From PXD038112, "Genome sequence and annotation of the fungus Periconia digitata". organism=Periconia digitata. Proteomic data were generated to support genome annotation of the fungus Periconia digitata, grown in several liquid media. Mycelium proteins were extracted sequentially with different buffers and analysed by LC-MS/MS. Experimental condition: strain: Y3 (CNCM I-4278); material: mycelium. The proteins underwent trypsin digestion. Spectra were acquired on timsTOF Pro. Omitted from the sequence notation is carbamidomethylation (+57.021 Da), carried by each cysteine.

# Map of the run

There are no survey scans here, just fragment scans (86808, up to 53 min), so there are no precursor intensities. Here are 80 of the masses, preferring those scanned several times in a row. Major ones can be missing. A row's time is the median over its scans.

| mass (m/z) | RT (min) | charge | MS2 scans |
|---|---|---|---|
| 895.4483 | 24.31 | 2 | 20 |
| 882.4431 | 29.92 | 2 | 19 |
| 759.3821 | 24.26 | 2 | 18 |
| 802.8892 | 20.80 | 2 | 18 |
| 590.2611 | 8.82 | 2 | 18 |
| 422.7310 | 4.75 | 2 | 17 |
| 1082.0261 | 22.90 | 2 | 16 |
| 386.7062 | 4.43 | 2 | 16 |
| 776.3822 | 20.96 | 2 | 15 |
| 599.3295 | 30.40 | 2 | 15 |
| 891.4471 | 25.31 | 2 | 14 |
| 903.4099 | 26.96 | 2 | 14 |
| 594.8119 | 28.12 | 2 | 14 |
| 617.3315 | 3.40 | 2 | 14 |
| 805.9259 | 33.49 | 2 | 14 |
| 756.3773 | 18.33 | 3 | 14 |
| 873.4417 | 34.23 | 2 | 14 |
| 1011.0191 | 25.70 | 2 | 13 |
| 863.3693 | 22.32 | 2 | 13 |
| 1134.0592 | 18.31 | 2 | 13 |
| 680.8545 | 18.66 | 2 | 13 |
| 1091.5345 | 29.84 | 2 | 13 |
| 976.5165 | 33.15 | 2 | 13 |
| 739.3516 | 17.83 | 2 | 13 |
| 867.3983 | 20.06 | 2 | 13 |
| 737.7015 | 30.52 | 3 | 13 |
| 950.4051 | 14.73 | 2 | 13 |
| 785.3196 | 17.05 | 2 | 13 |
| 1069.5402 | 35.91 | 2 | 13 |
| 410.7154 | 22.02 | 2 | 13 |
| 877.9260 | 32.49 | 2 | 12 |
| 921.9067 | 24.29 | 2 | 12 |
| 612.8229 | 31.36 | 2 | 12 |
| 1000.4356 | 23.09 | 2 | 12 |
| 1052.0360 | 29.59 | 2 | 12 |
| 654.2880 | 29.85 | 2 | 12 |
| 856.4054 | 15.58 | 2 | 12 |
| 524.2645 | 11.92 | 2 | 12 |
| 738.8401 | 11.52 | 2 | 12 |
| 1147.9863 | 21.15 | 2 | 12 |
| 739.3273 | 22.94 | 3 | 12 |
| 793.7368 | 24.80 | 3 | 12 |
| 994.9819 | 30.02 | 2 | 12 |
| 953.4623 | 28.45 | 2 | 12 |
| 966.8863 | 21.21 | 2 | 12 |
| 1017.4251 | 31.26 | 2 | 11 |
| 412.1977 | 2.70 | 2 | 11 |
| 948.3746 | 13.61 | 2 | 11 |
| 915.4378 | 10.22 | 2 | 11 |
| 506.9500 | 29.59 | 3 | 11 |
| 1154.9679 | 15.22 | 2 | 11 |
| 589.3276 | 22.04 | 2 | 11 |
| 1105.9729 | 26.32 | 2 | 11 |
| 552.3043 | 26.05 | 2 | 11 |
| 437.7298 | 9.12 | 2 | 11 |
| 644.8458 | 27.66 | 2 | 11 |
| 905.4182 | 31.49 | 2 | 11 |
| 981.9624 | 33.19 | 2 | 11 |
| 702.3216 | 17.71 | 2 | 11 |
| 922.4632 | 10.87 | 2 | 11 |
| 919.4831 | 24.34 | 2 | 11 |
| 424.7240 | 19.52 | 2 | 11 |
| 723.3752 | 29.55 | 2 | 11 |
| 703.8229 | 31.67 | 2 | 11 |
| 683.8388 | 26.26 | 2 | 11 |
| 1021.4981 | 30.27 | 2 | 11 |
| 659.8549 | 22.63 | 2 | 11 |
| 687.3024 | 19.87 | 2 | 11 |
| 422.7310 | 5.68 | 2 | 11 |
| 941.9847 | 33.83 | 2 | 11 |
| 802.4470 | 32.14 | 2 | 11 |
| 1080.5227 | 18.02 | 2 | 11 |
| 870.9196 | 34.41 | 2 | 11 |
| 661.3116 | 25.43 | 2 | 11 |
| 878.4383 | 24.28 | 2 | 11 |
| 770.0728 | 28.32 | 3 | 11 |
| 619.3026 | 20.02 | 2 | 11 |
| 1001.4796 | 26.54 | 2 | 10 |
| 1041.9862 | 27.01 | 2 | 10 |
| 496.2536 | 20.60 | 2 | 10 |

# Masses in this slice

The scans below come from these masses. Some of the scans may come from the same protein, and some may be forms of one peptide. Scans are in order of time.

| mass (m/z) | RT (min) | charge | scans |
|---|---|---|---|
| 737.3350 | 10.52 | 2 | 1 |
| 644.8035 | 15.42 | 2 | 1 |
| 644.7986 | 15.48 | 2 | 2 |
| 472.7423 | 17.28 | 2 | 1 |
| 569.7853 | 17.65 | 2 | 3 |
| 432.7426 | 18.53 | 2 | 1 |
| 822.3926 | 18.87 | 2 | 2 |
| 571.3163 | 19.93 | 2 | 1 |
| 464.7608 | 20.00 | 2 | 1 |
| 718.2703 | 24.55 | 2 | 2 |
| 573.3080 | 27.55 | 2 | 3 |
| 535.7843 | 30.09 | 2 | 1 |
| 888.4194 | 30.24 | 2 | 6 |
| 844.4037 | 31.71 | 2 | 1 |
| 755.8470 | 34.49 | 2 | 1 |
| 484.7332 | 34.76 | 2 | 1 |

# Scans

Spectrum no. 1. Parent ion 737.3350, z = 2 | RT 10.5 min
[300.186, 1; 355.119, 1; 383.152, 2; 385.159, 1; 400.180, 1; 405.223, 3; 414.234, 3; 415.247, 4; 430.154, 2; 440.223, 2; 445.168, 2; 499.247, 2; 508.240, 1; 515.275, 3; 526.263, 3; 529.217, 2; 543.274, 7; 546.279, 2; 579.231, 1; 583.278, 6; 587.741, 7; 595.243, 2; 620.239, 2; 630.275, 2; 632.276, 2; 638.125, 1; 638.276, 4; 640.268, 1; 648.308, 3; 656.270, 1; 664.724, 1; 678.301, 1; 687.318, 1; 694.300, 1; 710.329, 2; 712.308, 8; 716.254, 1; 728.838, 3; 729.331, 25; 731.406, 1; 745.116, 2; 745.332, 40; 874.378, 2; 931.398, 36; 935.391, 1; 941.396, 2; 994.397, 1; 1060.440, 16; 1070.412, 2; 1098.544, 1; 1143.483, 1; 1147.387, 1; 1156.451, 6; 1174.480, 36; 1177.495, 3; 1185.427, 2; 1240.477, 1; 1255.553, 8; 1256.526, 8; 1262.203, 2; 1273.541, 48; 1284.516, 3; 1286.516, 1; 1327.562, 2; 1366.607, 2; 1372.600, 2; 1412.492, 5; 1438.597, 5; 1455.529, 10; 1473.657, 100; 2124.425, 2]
What each peak is: 745.33 = y6, 874.38 = y7, 931.40 = y8, 1060.44 = y9, 1174.48 = y10, 587.74 = y10++, 1273.54 = y11, 1372.60 = y12, 300.19 = b3, 414.23 = b4, 543.27 = b5, 729.33 = b7, 1327.56 = b12, 630.28 = y5-H2O, 1156.45 = y10-H2O, 579.23 = y10-NH3++, 1255.55 = y11-H2O, 1256.53 = y11-NH3, 678.30 = y12-NH3++, 583.28 = b6-NH3, 712.31 = b7-NH3, 728.84 = precursor-NH3++, 1473.66 = precursor, 400.18 = int(VNEG), 430.15 = int(NEGE)
Peptide: TVVNEGEPNEEEK
Match probability: 99%
Protein: Sec1-like protein (PDIGIT_LOCUS5555, A0A9W4UAM8)

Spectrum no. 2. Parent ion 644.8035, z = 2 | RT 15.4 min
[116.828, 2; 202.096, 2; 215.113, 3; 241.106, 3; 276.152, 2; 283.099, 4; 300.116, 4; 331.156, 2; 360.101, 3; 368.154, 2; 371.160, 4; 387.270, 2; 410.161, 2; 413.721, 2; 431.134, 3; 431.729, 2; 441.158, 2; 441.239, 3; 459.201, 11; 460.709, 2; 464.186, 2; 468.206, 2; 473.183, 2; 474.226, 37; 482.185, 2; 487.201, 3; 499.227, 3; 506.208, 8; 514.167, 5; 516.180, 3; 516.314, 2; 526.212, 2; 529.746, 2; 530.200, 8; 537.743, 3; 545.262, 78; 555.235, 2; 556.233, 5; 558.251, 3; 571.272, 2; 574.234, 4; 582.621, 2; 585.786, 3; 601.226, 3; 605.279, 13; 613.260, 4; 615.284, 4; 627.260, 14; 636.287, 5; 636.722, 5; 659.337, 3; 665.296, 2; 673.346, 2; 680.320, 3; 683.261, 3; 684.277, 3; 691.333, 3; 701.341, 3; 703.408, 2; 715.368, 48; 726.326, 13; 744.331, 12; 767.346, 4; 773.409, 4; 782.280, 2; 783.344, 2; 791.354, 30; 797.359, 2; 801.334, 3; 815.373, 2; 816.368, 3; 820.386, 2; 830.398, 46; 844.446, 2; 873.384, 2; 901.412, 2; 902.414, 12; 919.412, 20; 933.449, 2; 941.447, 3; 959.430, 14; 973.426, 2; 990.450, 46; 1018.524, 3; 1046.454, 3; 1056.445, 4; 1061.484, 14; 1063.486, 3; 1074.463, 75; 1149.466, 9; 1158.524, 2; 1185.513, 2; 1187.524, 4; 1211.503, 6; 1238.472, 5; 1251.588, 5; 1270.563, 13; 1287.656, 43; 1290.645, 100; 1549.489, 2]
What each peak is: 474.23 = y4, 545.26 = y5, 715.37 = y7, 830.40 = y8, 959.43 = y9, 1074.46 = y10, 537.74 = y10++, 1187.52 = y11, 459.20 = b4, 574.23 = b5, 744.33 = b7, 815.37 = b8, 941.45 = y9-H2O, 1056.45 = y10-H2O, 556.23 = b5-H2O, 627.26 = b6-H2O, 726.33 = b7-H2O, 797.36 = b8-H2O, 636.29 = precursor-NH3++, 300.12 = int(PSD), 360.10 = int(DED), 473.18 = int(LDED)
Peptide: TLDEDAVAPSDR
Match probability: 99%
Protein: Sec1-like protein (PDIGIT_LOCUS5555, A0A9W4UAM8)

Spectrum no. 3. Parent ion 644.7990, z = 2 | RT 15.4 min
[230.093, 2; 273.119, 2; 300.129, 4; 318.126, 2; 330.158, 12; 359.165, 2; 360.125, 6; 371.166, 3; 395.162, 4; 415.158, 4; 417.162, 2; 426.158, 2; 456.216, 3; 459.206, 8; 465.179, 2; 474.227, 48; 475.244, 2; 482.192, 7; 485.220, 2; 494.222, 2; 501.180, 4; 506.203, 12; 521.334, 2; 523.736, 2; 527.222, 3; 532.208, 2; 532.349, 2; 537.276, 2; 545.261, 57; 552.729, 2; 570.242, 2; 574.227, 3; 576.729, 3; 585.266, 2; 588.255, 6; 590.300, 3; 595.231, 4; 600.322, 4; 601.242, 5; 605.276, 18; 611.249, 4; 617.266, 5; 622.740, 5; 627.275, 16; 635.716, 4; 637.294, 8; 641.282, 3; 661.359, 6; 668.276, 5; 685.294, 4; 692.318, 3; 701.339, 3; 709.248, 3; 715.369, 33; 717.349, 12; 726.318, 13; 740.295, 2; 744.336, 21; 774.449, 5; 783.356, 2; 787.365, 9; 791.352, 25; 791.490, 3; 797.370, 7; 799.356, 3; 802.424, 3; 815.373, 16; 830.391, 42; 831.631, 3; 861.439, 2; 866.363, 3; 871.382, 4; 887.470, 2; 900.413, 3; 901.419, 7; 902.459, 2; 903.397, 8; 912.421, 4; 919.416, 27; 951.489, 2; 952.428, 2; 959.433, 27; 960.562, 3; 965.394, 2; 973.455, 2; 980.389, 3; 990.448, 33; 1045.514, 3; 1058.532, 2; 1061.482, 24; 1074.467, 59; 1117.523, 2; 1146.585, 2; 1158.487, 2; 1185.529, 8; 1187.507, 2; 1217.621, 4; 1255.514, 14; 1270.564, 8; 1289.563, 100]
The same precursor as scan 2 and at about the same time. The peaks in common include scan 2's b7, b8, y4, y5, y7, y8, y9 and y10.
What each peak is: 474.23 = y4, 545.26 = y5, 715.37 = y7, 830.39 = y8, 959.43 = y9, 1074.47 = y10, 330.16 = b3, 459.21 = b4, 574.23 = b5, 744.34 = b7, 815.37 = b8, 912.42 = b9, 273.12 = y2-NH3, 359.17 = y3-H2O, 456.22 = y4-H2O, 585.27 = y11-H2O++, 726.32 = b7-H2O, 797.37 = b8-H2O
Peptide: TLDEDAVAPSDR
Match probability: 99%
Protein: Sec1-like protein (PDIGIT_LOCUS5555, A0A9W4UAM8)

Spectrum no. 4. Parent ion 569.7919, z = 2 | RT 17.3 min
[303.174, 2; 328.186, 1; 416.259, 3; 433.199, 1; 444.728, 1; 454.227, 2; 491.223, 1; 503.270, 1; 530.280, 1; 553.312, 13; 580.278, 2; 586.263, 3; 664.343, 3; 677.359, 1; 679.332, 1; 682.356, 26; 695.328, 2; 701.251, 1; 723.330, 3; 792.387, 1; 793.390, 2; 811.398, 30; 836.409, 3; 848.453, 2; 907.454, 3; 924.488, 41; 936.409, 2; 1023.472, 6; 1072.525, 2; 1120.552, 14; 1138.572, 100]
What each peak is: 303.17 = y3, 416.26 = y4, 553.31 = y5, 682.36 = y6, 811.40 = y7, 924.49 = y8, 328.19 = b3, 586.26 = b5, 723.33 = b6, 836.41 = b7, 907.45 = b8, 454.23 = b8++, 664.34 = y6-H2O, 793.39 = y7-H2O, 503.27 = y9-H2O++, 695.33 = a6, 1138.57 = precursor
Peptide: DVLEEHIAGR
Match probability: 99%
Protein: Sec1-like protein (PDIGIT_LOCUS5555, A0A9W4UAM8)

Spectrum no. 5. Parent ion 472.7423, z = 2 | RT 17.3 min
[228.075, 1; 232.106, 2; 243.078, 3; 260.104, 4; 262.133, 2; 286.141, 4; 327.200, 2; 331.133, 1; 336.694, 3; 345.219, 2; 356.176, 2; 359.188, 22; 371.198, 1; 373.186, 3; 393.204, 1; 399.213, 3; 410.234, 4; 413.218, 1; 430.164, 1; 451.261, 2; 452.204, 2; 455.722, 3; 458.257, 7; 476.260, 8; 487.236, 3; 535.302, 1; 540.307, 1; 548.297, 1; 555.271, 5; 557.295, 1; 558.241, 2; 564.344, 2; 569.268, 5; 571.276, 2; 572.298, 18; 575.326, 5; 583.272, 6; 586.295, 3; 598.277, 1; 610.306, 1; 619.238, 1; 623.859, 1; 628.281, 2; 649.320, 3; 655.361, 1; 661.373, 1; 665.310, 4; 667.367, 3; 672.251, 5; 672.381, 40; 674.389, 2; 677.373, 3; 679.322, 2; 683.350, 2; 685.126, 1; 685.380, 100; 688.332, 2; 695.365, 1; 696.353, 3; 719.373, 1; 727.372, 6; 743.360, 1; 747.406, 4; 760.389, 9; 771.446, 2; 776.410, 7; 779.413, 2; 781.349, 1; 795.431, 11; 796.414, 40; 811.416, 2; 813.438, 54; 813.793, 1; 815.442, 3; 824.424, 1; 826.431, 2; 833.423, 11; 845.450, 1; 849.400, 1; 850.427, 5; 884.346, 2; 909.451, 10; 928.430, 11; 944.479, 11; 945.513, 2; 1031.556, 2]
What each peak is: no assignments
Peptide: none found

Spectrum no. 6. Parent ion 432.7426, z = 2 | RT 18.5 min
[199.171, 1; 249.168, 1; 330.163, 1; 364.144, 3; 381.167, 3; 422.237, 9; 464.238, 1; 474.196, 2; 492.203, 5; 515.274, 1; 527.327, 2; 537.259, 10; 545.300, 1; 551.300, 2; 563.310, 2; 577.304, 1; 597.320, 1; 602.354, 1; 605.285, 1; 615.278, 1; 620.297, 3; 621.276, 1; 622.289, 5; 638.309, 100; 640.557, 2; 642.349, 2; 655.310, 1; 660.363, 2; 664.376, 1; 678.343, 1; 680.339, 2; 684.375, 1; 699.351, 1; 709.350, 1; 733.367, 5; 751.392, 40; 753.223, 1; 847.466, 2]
What each peak is: 422.24 = y3, 537.26 = y4, 638.31 = y5, 751.39 = y6, 620.30 = y5-H2O, 621.28 = y5-NH3, 330.16 = int(ITD)
Peptide: LITDFQK
Match probability: 95%
Protein: Sec1-like protein (PDIGIT_LOCUS5555, A0A9W4UAM8)

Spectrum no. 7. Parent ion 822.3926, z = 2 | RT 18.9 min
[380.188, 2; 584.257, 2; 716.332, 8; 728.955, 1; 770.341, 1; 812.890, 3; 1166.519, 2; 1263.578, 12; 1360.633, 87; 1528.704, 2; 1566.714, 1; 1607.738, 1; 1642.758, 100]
What each peak is: 1166.52 = y10, 1263.58 = y11, 1360.63 = y12, 716.33 = y13++, 1528.70 = y14, 380.19 = b4, 1642.76 = precursor
Peptide: NPAPPPGEEEYSLSR as its M+1 isotope
Match probability: 90%
Protein: Sec1-like protein (PDIGIT_LOCUS5555, A0A9W4UAM8)

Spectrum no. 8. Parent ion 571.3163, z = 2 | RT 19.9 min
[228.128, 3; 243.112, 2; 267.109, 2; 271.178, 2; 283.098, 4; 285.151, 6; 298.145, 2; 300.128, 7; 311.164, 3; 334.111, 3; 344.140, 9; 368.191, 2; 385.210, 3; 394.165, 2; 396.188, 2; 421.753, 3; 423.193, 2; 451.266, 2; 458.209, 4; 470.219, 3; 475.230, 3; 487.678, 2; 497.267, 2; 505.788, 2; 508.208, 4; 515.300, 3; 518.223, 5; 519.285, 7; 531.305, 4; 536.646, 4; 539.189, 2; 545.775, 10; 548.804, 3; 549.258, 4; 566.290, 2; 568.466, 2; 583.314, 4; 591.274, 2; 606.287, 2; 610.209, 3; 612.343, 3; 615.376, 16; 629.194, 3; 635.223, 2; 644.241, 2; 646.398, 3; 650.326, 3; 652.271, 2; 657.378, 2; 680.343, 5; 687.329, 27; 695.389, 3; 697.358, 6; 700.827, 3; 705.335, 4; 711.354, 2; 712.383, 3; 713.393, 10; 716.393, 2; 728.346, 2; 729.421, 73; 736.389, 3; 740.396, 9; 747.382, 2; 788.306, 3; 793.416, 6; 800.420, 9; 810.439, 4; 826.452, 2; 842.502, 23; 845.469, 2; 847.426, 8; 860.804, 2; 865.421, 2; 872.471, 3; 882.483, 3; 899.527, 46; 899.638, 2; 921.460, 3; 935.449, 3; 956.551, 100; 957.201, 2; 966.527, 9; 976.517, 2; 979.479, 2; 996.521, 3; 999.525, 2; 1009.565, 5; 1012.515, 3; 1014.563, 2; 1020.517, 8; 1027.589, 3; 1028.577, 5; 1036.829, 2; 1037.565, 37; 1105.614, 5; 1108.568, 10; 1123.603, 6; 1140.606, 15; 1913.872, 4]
What each peak is: 615.38 = y6, 729.42 = y7, 842.50 = y8, 421.75 = y8++, 899.53 = y9, 956.55 = y10, 1027.59 = y11, 243.11 = b3, 300.13 = b4, 697.36 = b8, 712.38 = y7-NH3, 882.48 = y9-NH3, 505.79 = y11-NH3++, 283.10 = b4-NH3, 396.19 = b5-NH3, 680.34 = b8-NH3, 865.42 = b10-NH3
Peptide: NAGGINGLNAIK
Match probability: 99%
Protein: Sec1-like protein (PDIGIT_LOCUS5555, A0A9W4UAM8)

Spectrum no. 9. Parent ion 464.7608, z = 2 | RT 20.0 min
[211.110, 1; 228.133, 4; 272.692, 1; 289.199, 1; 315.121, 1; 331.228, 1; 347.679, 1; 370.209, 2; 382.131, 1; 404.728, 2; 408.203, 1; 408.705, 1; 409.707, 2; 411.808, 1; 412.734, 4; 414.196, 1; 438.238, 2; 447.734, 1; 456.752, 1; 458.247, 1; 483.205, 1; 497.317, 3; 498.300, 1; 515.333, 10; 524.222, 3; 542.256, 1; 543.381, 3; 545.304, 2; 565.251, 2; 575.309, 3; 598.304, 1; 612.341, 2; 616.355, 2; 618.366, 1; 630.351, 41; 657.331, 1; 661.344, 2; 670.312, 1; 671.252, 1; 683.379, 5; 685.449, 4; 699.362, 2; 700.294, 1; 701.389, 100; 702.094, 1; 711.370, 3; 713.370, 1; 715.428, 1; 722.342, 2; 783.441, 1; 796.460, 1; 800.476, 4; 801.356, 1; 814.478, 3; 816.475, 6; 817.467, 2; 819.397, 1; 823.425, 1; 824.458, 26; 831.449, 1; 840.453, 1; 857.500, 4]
What each peak is: 515.33 = y4, 630.35 = y5, 701.39 = y6, 814.48 = y7, 228.13 = b2, 414.20 = b4, 542.26 = b5, 497.32 = y4-H2O, 498.30 = y4-NH3, 612.34 = y5-H2O, 683.38 = y6-H2O, 796.46 = y7-H2O, 211.11 = b2-NH3
Peptide: NLADQVIR
Match probability: 99%
Protein: Sec1-like protein (PDIGIT_LOCUS5555, A0A9W4UAM8)

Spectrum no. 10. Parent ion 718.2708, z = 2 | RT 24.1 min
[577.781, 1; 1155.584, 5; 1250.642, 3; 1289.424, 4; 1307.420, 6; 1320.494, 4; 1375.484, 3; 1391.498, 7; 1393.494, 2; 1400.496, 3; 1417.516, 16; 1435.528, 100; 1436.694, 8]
What each peak is: no assignments
Peptide: unassigned

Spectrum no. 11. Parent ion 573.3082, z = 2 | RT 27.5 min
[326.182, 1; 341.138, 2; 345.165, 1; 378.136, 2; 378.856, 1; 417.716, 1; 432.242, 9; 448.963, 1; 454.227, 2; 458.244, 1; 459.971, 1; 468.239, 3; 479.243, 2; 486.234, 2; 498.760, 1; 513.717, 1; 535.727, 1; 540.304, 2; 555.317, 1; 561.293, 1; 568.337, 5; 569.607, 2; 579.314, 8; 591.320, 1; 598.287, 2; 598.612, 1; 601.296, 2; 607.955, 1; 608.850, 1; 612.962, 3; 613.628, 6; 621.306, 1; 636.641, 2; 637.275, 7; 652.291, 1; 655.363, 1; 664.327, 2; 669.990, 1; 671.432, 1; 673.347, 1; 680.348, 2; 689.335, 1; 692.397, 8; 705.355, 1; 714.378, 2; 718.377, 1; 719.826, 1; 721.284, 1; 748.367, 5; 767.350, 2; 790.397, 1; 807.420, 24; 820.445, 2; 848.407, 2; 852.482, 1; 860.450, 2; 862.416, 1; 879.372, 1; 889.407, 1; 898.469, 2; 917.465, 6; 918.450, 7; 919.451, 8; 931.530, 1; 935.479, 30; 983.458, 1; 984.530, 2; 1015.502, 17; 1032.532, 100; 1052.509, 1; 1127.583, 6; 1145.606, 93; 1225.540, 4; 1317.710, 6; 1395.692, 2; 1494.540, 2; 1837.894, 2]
What each peak is: 432.24 = y4, 579.31 = y5, 692.40 = y6, 807.42 = y7, 935.48 = y8, 468.24 = y8++, 1032.53 = y9, 454.23 = b4, 714.38 = b6, 898.47 = b8, 561.29 = y5-H2O, 790.40 = y7-NH3, 917.47 = y8-H2O, 918.45 = y8-NH3, 1015.50 = y9-NH3, 601.30 = int(PQDIF)
Peptide: LPQDIFPSTK
Match probability: 99%
Protein: Sec1-like protein (PDIGIT_LOCUS5555, A0A9W4UAM8)

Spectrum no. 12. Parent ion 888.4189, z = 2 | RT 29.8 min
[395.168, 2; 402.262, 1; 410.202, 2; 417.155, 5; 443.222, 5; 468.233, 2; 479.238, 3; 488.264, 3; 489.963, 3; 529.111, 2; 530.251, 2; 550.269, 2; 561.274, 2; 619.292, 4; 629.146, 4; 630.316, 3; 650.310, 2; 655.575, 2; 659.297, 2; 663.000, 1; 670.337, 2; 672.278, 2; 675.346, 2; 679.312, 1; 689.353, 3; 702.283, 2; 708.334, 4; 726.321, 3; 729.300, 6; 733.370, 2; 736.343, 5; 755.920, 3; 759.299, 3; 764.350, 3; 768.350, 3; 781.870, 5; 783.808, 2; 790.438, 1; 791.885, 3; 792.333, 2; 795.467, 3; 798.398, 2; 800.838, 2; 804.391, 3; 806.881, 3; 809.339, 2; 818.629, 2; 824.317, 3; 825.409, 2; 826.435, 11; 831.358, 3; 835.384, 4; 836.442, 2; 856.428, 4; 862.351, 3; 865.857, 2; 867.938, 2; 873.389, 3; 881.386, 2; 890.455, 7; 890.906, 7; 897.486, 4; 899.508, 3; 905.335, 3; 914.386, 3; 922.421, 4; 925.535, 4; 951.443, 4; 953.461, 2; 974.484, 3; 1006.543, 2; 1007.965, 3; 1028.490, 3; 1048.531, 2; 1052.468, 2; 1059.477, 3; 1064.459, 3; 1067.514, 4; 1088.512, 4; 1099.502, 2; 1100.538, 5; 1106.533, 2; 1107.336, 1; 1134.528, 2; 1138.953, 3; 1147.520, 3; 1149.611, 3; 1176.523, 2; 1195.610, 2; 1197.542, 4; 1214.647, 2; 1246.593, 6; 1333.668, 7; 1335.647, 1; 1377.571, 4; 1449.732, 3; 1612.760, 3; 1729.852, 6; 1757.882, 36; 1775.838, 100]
What each peak is: 630.32 = y6, 826.44 = y8, 897.49 = y9, 550.27 = y11++, 1246.59 = y12, 417.16 = b4, 530.25 = b5, 792.33 = b7, 659.30 = b6-H2O, 1775.84 = precursor
Peptide: ADETLFDSAPVEPASAR
Match probability: 90%
Protein: tRNA-splicing endonuclease subunit Sen34 (PDIGIT_LOCUS1811, A0A9W4XEH8)

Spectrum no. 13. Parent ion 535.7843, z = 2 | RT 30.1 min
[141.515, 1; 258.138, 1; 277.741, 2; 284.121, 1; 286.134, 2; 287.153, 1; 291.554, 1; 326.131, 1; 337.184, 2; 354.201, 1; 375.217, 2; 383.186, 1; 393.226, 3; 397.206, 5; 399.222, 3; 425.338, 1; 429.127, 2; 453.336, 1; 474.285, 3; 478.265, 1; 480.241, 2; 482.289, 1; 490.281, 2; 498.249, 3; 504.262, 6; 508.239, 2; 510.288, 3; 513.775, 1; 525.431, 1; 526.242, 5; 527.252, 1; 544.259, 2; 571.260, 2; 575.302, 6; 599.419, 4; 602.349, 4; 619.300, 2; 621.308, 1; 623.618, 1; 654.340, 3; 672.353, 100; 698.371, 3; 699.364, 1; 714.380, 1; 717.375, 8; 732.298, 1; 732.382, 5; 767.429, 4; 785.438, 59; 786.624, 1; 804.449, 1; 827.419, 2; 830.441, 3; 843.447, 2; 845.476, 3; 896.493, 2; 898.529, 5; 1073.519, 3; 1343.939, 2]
What each peak is: 504.26 = y4, 575.30 = y5, 672.35 = y6, 785.44 = y7, 393.23 = y7++, 898.53 = y8, 399.22 = b4, 654.34 = y6-H2O, 767.43 = y7-H2O, 478.27 = b5-H2O, 284.12 = int(PAD), 397.21 = int(LPAD)
Peptide: DGILPADLEK
Match probability: 99%
Protein: Sec1-like protein (PDIGIT_LOCUS5555, A0A9W4UAM8)

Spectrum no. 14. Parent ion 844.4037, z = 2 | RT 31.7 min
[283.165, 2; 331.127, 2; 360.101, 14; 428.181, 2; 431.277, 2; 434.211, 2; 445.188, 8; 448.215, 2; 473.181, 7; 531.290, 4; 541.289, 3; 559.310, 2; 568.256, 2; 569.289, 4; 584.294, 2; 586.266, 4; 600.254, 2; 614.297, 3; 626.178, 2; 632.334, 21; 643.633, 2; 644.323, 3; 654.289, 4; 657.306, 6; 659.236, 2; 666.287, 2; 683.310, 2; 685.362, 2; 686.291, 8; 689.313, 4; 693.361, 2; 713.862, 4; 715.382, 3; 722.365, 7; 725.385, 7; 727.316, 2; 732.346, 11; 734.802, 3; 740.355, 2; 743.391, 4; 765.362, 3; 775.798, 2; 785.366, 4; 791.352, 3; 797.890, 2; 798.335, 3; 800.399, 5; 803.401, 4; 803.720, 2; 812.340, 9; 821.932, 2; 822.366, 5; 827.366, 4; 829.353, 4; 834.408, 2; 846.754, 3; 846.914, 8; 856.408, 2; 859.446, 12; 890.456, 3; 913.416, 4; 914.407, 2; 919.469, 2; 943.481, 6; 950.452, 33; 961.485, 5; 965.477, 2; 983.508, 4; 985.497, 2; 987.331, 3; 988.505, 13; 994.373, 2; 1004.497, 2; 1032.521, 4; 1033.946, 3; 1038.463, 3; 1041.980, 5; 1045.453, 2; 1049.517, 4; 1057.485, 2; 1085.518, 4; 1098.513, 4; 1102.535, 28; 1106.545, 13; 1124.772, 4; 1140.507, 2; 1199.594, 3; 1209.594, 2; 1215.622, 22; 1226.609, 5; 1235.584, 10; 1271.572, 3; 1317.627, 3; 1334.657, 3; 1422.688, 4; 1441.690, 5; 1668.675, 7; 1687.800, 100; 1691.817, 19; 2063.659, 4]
What each peak is: 531.29 = y4, 632.33 = y5, 859.45 = y7, 988.51 = y8, 1102.54 = y9, 1215.62 = y10, 722.37 = y12++, 360.10 = b3, 473.18 = b4, 586.27 = b5, 829.35 = b7, 1271.57 = b11, 1085.52 = y9-NH3, 713.86 = y12-NH3++, 568.26 = b5-H2O, 812.34 = b7-NH3, 1038.46 = b9-H2O, 1140.51 = b10-NH3, 445.19 = a4, 1687.80 = precursor
Peptide: EDDILNENITNIER
Match probability: 99%
Protein: Sec1-like protein (PDIGIT_LOCUS5555, A0A9W4UAM8)

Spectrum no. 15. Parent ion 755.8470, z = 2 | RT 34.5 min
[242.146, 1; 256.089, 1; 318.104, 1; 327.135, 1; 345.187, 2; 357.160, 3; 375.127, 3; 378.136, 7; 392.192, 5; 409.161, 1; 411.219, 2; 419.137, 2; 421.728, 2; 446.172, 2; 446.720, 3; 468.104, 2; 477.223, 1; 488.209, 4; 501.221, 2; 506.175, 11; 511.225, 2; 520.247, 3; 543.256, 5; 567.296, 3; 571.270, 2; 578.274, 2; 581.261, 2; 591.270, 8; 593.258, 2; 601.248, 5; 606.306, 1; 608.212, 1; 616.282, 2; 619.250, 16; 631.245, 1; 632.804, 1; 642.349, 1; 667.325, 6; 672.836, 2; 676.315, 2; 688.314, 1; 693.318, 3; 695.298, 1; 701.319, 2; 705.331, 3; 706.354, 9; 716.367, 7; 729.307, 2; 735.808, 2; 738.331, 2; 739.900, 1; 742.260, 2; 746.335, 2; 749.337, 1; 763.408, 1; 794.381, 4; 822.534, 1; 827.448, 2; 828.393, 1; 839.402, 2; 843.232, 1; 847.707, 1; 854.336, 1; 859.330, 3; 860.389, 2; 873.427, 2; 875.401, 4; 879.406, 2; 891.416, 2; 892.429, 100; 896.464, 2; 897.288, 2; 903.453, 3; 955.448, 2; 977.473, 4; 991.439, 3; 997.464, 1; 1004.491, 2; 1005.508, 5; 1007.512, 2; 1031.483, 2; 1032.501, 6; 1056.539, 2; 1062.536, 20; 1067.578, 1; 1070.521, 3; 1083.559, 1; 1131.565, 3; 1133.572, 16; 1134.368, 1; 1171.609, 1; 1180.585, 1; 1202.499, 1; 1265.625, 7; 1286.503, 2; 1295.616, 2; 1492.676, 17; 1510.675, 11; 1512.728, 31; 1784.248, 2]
What each peak is: 392.19 = y3, 520.25 = y4, 667.33 = y5, 892.43 = y7, 446.72 = y7++, 1005.51 = y8, 1062.54 = y9, 1133.57 = y10, 567.30 = y10++, 632.80 = y11++, 506.18 = b5, 619.25 = b6, 991.44 = b9, 875.40 = y7-NH3, 601.25 = b6-H2O, 1510.68 = precursor
Peptide: DMMAGLPQFQNMK
Match probability: 99%
Protein: Sec1-like protein (PDIGIT_LOCUS5555, A0A9W4UAM8)

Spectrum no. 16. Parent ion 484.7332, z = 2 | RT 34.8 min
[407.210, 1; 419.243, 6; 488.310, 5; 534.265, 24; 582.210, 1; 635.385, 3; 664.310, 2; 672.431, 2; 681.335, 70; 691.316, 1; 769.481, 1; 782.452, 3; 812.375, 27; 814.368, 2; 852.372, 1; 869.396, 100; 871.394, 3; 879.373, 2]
What each peak is: 419.24 = y3, 534.27 = y4, 681.34 = y5, 812.38 = y6, 869.40 = y7, 664.31 = y5-NH3, 852.37 = y7-NH3
Peptide: VGMFDMLR
Match probability: 99%
Protein: Mitochondrial carrier (PDIGIT_LOCUS608, A0A9W4U1P7)

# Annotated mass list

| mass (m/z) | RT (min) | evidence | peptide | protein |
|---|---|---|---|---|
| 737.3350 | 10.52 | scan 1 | TVVNEGEPNEEEK | Sec1-like protein (A0A9W4UAM8) |
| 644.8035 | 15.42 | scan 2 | TLDEDAVAPSDR | Sec1-like protein (A0A9W4UAM8) |
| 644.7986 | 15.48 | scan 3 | TLDEDAVAPSDR | Sec1-like protein (A0A9W4UAM8) |
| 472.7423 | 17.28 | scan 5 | unlabelled | - |
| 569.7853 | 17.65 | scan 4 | DVLEEHIAGR | Sec1-like protein (A0A9W4UAM8) |
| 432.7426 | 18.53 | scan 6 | LITDFQK | Sec1-like protein (A0A9W4UAM8) |
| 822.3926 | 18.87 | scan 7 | NPAPPPGEEEYSLSR as its M+1 isotope | Sec1-like protein (A0A9W4UAM8) |
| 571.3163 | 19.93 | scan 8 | NAGGINGLNAIK | Sec1-like protein (A0A9W4UAM8) |
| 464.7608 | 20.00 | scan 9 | NLADQVIR | Sec1-like protein (A0A9W4UAM8) |
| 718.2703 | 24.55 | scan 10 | unlabelled | - |
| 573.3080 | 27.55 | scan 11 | LPQDIFPSTK | Sec1-like protein (A0A9W4UAM8) |
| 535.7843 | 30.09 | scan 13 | DGILPADLEK | Sec1-like protein (A0A9W4UAM8) |
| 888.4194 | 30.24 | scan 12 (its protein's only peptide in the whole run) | ADETLFDSAPVEPASAR | tRNA-splicing endonuclease subunit Sen34 (A0A9W4XEH8) (rests on one peptide) |
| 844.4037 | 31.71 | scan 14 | EDDILNENITNIER | Sec1-like protein (A0A9W4UAM8) |
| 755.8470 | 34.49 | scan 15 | DMMAGLPQFQNMK | Sec1-like protein (A0A9W4UAM8) |
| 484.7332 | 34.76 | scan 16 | VGMFDMLR | Mitochondrial carrier (A0A9W4U1P7) |

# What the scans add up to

- Scans 1, 2, 3, 4, 6, 7, 8, 9, 11, 13, 14 and 15: 11 peptides of Sec1-like protein (PDIGIT_LOCUS5555, A0A9W4UAM8). These scans cover residues 108-121, 335-347, 373-379, 394-418, 463-482, 494-503, 546-560 and 567-586 of its 783 residues.